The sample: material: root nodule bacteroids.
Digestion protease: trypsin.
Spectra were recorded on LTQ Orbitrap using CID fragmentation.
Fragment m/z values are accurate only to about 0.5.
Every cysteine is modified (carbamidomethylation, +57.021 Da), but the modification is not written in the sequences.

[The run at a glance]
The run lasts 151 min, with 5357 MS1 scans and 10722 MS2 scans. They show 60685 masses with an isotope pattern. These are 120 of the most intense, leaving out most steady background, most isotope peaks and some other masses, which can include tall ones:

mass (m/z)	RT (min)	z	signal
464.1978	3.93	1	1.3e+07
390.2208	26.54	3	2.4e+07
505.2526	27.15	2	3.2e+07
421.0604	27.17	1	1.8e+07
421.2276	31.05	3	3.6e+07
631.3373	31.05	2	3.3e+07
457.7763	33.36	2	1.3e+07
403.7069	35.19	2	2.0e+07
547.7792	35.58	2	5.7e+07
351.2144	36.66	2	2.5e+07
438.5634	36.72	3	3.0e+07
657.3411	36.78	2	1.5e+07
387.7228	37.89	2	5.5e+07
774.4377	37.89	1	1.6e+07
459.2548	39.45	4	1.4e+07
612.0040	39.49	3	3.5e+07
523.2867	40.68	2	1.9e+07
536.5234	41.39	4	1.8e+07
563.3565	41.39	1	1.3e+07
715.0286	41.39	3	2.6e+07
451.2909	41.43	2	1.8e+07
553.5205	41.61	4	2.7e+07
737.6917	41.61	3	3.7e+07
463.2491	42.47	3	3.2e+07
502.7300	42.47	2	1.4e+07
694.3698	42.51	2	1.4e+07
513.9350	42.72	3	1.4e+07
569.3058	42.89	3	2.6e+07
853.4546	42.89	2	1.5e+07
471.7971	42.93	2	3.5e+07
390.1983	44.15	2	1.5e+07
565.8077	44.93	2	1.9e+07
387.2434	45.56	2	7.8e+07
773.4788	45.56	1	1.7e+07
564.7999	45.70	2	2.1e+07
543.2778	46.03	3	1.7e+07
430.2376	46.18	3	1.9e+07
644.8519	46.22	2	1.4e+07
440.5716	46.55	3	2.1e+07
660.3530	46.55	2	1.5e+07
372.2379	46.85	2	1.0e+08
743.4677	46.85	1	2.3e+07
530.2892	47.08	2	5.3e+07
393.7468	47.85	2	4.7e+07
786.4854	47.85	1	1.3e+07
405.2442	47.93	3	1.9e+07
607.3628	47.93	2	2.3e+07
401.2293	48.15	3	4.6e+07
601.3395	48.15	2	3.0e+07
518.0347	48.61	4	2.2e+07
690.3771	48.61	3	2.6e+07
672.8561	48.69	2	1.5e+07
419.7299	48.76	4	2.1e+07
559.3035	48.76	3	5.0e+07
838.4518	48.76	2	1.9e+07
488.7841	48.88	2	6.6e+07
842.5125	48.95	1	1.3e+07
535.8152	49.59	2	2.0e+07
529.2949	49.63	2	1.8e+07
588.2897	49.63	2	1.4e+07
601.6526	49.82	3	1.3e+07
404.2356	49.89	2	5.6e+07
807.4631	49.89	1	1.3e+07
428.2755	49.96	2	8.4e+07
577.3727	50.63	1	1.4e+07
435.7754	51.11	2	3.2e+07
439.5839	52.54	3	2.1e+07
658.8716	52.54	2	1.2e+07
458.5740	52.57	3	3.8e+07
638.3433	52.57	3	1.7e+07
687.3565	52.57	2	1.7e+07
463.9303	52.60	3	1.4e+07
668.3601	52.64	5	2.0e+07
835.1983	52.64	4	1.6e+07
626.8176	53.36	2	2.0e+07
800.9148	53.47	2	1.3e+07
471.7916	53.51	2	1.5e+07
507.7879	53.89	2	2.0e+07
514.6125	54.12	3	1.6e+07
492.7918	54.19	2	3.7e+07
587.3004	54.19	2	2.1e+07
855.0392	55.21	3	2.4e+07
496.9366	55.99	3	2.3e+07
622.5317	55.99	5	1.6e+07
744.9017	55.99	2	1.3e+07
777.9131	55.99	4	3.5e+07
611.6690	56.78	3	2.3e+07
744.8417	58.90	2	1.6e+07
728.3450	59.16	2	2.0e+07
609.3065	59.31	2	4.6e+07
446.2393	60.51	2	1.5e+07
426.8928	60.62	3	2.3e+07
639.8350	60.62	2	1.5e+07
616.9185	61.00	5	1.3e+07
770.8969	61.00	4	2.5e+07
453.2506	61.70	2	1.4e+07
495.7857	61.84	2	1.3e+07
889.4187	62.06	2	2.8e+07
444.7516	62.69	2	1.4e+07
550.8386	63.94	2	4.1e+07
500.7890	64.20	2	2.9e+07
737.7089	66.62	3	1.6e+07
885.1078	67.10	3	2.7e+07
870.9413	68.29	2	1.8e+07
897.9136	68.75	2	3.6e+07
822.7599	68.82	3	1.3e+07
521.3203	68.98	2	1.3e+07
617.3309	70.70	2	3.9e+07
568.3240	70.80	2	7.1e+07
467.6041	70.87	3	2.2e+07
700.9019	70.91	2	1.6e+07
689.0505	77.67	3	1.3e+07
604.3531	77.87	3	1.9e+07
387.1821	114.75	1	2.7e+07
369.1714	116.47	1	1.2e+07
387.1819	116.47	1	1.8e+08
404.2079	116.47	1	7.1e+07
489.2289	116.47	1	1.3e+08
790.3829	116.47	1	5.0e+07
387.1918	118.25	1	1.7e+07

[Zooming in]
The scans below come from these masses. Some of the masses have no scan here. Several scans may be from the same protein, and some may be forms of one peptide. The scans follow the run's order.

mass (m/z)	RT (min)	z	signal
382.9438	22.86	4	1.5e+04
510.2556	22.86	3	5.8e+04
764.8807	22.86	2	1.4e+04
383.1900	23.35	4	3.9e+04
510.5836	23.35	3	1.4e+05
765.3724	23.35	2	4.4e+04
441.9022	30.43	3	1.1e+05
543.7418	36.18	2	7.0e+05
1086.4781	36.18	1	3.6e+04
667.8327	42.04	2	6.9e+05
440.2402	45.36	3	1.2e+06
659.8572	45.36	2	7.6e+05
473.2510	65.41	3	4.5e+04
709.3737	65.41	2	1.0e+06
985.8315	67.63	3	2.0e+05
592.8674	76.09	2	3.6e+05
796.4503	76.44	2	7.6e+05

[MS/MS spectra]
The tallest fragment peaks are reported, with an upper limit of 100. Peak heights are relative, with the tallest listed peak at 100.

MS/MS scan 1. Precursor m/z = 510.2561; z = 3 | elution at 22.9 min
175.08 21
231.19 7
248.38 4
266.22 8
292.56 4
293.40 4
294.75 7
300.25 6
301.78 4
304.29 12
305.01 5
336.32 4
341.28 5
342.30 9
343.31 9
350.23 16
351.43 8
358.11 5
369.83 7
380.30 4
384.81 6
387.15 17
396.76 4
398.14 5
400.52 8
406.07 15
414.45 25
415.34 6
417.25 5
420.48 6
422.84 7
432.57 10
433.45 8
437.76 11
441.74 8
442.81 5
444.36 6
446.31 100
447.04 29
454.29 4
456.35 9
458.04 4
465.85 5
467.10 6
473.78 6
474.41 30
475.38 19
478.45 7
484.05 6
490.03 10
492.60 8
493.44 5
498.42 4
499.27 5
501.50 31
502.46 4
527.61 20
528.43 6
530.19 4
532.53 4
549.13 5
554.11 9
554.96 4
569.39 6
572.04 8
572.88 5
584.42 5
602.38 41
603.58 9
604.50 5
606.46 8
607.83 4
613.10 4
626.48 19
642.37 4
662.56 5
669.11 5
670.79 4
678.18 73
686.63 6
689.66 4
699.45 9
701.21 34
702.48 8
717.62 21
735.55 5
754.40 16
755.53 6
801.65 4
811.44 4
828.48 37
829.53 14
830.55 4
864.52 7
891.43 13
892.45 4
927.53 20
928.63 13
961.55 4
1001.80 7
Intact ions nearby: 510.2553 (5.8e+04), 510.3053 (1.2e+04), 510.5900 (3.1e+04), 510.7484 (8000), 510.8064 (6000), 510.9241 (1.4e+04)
Labelled peaks:
175.08 y1 +R
387.15 y3 +PD
474.41 y4 +S
602.38 y5 +K
701.21 y6 +V
501.50 y9(2+) +NGE
343.31 b3 +RGE
642.37 b6 +GQN
699.45 b7 +G
350.23 b7(2+)
828.48 b8 +E
927.53 b9 +V
572.04 b11(2+) +KS
678.18 b13(2+) +PD
603.58 y5 13C
829.53 b8 13C
928.63 b9 13C
Call: RGEGQNGEVKSPDR
Probability correct: 99%
Not ruled out: -
From: Peptidyl-prolyl cis-trans isomerase (GGI64_000469, A0A7Z0DU78)

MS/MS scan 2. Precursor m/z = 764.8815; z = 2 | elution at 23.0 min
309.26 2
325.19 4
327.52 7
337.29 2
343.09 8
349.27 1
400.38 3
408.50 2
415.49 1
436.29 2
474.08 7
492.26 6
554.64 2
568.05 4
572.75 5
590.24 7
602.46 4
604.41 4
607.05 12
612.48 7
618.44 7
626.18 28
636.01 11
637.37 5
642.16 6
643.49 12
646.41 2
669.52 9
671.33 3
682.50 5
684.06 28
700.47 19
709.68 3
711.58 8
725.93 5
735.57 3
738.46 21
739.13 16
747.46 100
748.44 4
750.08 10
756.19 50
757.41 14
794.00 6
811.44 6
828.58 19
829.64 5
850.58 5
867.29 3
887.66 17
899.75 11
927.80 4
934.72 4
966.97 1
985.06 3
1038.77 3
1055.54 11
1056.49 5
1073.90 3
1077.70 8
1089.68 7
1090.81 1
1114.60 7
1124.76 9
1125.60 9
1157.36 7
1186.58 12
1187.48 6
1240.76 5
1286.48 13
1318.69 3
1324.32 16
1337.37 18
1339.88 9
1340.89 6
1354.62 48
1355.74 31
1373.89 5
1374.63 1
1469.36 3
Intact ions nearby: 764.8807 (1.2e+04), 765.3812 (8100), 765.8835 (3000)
Same neutral mass as scan 1, at another charge and at about the same time. Recurring here: scan 1's b3, b6 and y5.
Labelled peaks:
602.46 y5
887.66 y8 +GEV
1186.58 y11 +GQN
343.09 b3 +RGE
642.16 b6 +GQN
1055.54 b10
1354.62 b13 +SPD
325.19 b3-18
811.44 b8-17
1125.60 b11-17
671.33 a7
1114.60 a11
756.19 precursor-18(2+)
1056.49 b10 13C
1187.48 y11 13C
1355.74 b13 13C
Call: RGEGQNGEVKSPDR
Probability correct: 98%
Not ruled out: -
From: Peptidyl-prolyl cis-trans isomerase (GGI64_000469, A0A7Z0DU78)

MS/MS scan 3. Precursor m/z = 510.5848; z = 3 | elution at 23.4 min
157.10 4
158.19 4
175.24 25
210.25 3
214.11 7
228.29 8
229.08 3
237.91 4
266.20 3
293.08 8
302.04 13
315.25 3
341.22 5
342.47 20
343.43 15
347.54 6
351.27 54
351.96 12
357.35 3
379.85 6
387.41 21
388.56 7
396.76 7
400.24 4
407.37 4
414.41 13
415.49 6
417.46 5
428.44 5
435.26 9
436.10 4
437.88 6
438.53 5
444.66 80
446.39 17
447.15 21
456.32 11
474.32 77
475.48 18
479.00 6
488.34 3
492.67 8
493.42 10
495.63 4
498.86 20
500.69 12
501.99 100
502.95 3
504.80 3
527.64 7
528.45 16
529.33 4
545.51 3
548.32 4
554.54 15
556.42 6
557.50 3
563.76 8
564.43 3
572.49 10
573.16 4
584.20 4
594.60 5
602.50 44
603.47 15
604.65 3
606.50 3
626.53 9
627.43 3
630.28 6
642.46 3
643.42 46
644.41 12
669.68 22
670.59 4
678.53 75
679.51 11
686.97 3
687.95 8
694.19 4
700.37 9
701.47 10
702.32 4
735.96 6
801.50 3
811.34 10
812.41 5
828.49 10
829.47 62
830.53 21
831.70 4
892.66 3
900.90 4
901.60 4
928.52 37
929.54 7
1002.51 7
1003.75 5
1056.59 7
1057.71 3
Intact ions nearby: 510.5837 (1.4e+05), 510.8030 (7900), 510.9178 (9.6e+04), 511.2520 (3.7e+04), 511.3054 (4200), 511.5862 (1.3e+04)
Compared with scan 1, this peptide measures about 0.99 Da heavier. Shared peaks include that scan's b11(2+), b13(2+), y1, y3, y4, y5, y6 and y9(2+).
Labelled peaks:
175.24 y1 +R
387.41 y3 +PD
474.32 y4 +S
602.50 y5 +K
302.04 y5(2+)
701.47 y6 +V
444.66 y8(2+) +GE
501.99 y9(2+) +N[+0.9840]
594.60 y11(2+) +GQ
400.24 b4
528.45 b5 +Q
643.42 b6 +N[+0.9840]
700.37 b7 +G
829.47 b8 +E
928.52 b9 +V
1056.59 b10 +K
572.49 b11(2+) +S
414.41 b12(3+) +P
678.53 b13(2+) +D
158.19 y1-17
669.68 b13-18(2+)
315.25 a3
388.56 y3 13C
475.48 y4 13C
529.33 b5 13C
603.47 y5 13C
644.41 b6 13C
702.32 y6 13C
929.54 b9 13C
1057.71 b10 13C
Call: RGEGQN[+0.9840]GEVKSPDR
Probability correct: 98%
Not ruled out: -
From: Peptidyl-prolyl cis-trans isomerase (GGI64_000469, A0A7Z0DU78)

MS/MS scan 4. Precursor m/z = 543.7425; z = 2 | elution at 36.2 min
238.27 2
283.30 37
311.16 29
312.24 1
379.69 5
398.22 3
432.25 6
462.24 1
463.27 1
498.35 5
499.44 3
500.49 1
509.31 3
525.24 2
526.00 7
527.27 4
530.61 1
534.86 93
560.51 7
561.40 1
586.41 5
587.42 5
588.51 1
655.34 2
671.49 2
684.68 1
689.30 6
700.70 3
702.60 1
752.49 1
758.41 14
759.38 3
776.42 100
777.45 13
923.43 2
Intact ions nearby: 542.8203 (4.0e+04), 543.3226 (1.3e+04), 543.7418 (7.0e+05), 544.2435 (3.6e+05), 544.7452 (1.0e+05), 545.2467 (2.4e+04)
Labelled peaks:
432.25 y5
689.30 y7 +EK
776.42 y8 +S
923.43 y9 +F
311.16 b2 +YF
398.22 b3 +S
527.27 b4 +E
655.34 b5 +K
758.41 y8-18
379.69 y8-18(2+)
509.31 b4-18
283.30 a2
534.86 precursor-18(2+)
777.45 y8 13C
Call: YFSEKPGSGD
Probability correct: 99%
Not ruled out: -
From: Ferredoxin (GUK36_22125, A0A6P0DGN8)

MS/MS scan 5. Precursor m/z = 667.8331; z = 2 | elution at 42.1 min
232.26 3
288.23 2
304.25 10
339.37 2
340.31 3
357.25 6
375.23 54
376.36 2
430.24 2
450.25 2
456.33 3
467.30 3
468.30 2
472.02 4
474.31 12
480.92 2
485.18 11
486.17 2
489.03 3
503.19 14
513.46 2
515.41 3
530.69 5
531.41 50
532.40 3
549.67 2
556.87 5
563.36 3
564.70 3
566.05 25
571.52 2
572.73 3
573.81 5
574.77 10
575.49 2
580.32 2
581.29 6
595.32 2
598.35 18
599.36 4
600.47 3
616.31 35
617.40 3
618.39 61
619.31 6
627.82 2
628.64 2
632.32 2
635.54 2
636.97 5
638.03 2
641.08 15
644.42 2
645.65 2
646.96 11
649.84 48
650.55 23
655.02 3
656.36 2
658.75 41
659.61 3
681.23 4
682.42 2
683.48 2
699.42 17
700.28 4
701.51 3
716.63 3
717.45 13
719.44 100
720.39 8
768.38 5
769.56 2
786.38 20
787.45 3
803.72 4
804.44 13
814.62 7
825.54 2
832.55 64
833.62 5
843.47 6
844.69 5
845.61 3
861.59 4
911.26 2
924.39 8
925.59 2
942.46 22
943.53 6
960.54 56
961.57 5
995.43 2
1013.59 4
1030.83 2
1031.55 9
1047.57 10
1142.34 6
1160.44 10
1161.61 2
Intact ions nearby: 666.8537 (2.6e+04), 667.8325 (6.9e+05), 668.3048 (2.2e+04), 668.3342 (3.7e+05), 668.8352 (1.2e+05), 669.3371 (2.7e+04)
Labelled peaks:
304.25 y2 +ER
474.31 y4 +VA
531.41 y5 +G
618.39 y6 +S
719.44 y7 +T
832.55 y8 +L
960.54 y9 +Q
1047.57 y10 +S
574.77 y11(2+) +T
288.23 b3 +ADT
503.19 b5 +SQ
616.31 b6 +L
717.45 b7 +T
804.44 b8 +S
861.59 b9 +G
1031.55 b11 +VA
456.33 y4-18
566.05 y11-18(2+)
485.18 b5-18
598.35 b6-18
699.42 b7-18
786.38 b8-18
843.47 b9-18
942.46 b10-18
1013.59 b11-18
375.23 y3 or b4
658.75 precursor-18(2+)
532.40 y5 13C
617.40 b6 13C
619.31 y6 13C
720.39 y7 13C
833.62 y8 13C
961.57 y9 13C
Call: ADTSQLTSGVAER
Probability correct: 99%
Not ruled out: -
From: ATP synthase subunit delta (atpH, B5ZSP0)

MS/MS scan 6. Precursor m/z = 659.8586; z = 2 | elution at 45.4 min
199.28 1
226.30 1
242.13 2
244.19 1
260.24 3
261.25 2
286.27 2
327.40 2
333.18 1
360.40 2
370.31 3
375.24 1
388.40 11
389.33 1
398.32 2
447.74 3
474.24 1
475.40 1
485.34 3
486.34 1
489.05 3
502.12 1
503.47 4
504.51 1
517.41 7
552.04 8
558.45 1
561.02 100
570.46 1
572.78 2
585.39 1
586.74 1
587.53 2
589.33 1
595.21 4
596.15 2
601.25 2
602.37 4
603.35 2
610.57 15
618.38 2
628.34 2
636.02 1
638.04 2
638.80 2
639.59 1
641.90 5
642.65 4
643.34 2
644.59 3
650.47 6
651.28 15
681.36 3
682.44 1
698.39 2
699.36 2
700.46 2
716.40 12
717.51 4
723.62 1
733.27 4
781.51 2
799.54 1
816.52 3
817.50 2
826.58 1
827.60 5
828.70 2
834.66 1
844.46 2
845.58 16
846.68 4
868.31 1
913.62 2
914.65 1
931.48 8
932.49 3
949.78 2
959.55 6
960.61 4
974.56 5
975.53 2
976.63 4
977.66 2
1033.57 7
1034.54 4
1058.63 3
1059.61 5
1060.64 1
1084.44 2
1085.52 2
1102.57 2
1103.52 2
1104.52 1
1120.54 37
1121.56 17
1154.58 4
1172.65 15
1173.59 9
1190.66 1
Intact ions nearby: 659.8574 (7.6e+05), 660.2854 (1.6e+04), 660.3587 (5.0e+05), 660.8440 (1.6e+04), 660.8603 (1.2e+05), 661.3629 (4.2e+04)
Labelled peaks:
260.24 y2 +IK
388.40 y3 +K
503.47 y4 +D
602.37 y5 +V
716.40 y6 +N
845.58 y7 +E
976.63 y8 +M
1033.57 y9 +G
517.41 y9(2+)
1120.54 y10 +S
561.02 y10(2+)
610.57 y11(2+) +V
603.35 b6
816.52 b8 +NV
931.48 b9 +D
1059.61 b10 +K
1172.65 b11 +I
370.31 y3-18
485.34 y4-18
827.60 y7-18
959.55 y8-17
1102.57 y10-18
1103.52 y10-17
699.36 b7-18
700.46 b7-17
1154.58 b11-18
389.33 y3 13C
504.51 y4 13C
817.50 b8 13C
828.70 y7-18 13C
846.68 y7 13C
932.49 b9 13C
960.61 y8-17 13C
977.66 y8 13C
1034.54 y9 13C
1060.64 b10 13C
1104.52 y10-17 13C
1121.56 y10 13C
1173.59 b11 13C
Call: VVSGMENVDKIK
Probability correct: 99%
Not ruled out: -
From: Peptidyl-prolyl cis-trans isomerase (GGI64_000469, A0A7Z0DU78)

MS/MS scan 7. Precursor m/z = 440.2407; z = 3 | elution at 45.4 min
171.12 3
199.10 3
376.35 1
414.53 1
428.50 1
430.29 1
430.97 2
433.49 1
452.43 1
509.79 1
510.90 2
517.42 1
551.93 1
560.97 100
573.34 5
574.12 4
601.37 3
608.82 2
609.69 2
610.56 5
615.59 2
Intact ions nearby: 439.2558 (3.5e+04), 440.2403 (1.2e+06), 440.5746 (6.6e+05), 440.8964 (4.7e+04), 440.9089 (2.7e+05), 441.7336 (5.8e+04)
Labelled peaks:
560.97 y10(2+)
610.56 y11(2+) +V
199.10 b2 +VV
601.37 y11-18(2+)
171.12 a2
Call: VVSGMENVDKIK
Probability correct: 90%
Not ruled out: -
From: Peptidyl-prolyl cis-trans isomerase (GGI64_000469, A0A7Z0DU78)

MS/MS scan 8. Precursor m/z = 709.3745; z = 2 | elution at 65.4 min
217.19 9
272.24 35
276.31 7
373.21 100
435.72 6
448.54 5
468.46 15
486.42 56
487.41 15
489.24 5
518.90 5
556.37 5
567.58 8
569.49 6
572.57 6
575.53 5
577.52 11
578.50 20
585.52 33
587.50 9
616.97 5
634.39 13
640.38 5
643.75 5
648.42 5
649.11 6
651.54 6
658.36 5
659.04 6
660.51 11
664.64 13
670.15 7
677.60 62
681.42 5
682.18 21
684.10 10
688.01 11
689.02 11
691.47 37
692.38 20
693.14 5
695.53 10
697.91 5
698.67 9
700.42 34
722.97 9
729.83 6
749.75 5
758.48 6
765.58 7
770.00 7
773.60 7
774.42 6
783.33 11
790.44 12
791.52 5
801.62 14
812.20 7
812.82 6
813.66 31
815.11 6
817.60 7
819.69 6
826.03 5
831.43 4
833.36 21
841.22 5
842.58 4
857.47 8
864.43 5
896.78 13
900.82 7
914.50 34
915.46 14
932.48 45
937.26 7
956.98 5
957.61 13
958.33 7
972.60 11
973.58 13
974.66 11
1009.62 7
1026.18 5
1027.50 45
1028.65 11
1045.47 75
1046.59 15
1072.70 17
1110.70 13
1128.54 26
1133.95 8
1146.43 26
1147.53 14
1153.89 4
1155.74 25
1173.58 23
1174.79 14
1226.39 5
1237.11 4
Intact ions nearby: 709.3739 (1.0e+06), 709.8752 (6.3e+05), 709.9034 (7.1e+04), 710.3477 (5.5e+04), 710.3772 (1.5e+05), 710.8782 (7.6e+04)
Labelled peaks:
272.24 y2 +PR
373.21 y3 +T
486.42 y4 +L
585.52 y5 +V
698.67 y6 +L
813.66 y7 +D
957.61 y9 +GS
1072.70 y10 +D
1173.58 y11 +T
587.50 y11(2+)
833.36 b8
932.48 b9 +V
1045.47 b10 +L
1146.43 b11 +T
681.42 y6-17
914.50 b9-18
1027.50 b10-18
1128.54 b11-18
217.19 a2
700.42 precursor-18(2+)
487.41 y4 13C
915.46 b9-18 13C
1028.65 b10-18 13C
1046.59 b10 13C
1147.53 b11 13C
Call: MLTDGSDLVLTPR
Probability correct: 99%
Not ruled out: -
From: Tol-Pal system protein TolB (tolB, B5ZNL9)

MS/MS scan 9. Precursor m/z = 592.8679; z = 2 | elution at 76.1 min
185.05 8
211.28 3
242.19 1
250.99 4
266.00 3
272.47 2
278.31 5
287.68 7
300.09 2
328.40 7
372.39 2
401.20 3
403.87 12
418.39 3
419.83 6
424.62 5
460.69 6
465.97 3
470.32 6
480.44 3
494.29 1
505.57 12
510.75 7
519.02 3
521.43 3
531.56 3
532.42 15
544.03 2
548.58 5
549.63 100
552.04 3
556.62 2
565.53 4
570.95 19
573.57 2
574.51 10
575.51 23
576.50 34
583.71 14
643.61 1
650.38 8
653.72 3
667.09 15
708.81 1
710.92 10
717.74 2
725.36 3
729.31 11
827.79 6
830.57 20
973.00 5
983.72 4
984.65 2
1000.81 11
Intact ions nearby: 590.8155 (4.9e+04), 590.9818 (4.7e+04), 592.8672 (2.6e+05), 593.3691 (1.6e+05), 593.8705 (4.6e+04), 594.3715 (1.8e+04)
Labelled peaks:
830.57 y8
1000.81 y10 +GI
185.05 b2 +LA
328.40 y3-17
983.72 y10-17
583.71 precursor-18(2+)
984.65 y10-17 13C
Call: LAGIISIGDVVK
Probability correct: 90%
Not ruled out: -
From: Inosine-5-monophosphate dehydrogenase (A4A59_30220, A0A154IB43)

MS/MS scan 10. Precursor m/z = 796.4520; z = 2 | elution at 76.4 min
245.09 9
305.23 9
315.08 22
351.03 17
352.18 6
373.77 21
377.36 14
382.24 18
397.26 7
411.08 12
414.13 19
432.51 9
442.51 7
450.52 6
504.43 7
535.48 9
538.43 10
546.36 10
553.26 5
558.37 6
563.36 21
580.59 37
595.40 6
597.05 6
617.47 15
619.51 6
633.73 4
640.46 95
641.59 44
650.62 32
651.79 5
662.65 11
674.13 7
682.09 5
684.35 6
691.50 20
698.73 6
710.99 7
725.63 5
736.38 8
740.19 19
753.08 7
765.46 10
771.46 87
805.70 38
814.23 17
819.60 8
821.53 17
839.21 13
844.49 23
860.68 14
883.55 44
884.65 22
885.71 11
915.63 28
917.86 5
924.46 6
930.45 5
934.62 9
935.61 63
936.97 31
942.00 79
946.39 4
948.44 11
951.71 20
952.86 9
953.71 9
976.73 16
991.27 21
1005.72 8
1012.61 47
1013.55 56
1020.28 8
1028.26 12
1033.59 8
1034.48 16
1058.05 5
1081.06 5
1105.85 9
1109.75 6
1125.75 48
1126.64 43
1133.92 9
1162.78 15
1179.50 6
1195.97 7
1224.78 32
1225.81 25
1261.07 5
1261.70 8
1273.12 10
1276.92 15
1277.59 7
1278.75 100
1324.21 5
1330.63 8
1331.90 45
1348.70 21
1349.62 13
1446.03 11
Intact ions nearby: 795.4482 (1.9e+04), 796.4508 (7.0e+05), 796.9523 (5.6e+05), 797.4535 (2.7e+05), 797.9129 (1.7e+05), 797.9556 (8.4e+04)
Labelled peaks:
640.46 y6
771.46 y7 +M
1012.61 y9 +QL
1125.75 y10 +I
1224.78 y11 +V
662.65 y12(2+) +V
710.99 y13(2+) +P
580.59 b6
821.53 b8 +QL
1348.70 b13
397.26 y4-17
563.36 b6-17
691.50 b7-17
934.62 b9-18
935.61 b9-17
641.59 y6 13C
1126.64 y10 13C
1225.81 y11 13C
1349.62 b13 13C
Call: NGPVVIQLMPEVAPK
Probability correct: 99%
Not ruled out: -
From: Peptidyl-prolyl cis-trans isomerase (GGI64_000469, A0A7Z0DU78)

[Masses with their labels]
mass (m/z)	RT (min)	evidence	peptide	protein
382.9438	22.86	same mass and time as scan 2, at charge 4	RGEGQNGEVKSPDR	Peptidyl-prolyl cis-trans isomerase (A0A7Z0DU78)
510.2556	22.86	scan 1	RGEGQNGEVKSPDR	Peptidyl-prolyl cis-trans isomerase (A0A7Z0DU78)
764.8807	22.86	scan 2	RGEGQNGEVKSPDR	Peptidyl-prolyl cis-trans isomerase (A0A7Z0DU78)
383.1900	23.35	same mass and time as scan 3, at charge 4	RGEGQN[+0.9840]GEVKSPDR	Peptidyl-prolyl cis-trans isomerase (A0A7Z0DU78)
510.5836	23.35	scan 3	RGEGQN[+0.9840]GEVKSPDR	Peptidyl-prolyl cis-trans isomerase (A0A7Z0DU78)
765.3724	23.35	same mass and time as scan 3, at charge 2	RGEGQN[+0.9840]GEVKSPDR	Peptidyl-prolyl cis-trans isomerase (A0A7Z0DU78)
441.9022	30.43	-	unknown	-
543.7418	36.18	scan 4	YFSEKPGSGD	Ferredoxin (A0A6P0DGN8)
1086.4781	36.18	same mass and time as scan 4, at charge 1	YFSEKPGSGD	Ferredoxin (A0A6P0DGN8)
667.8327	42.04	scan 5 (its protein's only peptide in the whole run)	ADTSQLTSGVAER	atpH (rests on one peptide)
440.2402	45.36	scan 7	VVSGMENVDKIK	Peptidyl-prolyl cis-trans isomerase (A0A7Z0DU78)
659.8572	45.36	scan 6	VVSGMENVDKIK	Peptidyl-prolyl cis-trans isomerase (A0A7Z0DU78)
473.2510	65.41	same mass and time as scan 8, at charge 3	MLTDGSDLVLTPR	tolB
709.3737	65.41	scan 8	MLTDGSDLVLTPR	tolB
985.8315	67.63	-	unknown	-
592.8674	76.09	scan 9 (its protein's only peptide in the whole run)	LAGIISIGDVVK	Inosine-5-monophosphate dehydrogenase (A0A154IB43) (rests on one peptide)
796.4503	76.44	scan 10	NGPVVIQLMPEVAPK	Peptidyl-prolyl cis-trans isomerase (A0A7Z0DU78)

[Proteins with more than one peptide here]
- Scans 1, 2, 3, 6, 7 and 10: 3 peptides of Peptidyl-prolyl cis-trans isomerase (GGI64_000469, A0A7Z0DU78). These scans cover residues 36-50 and 156-181 of its 190 residues.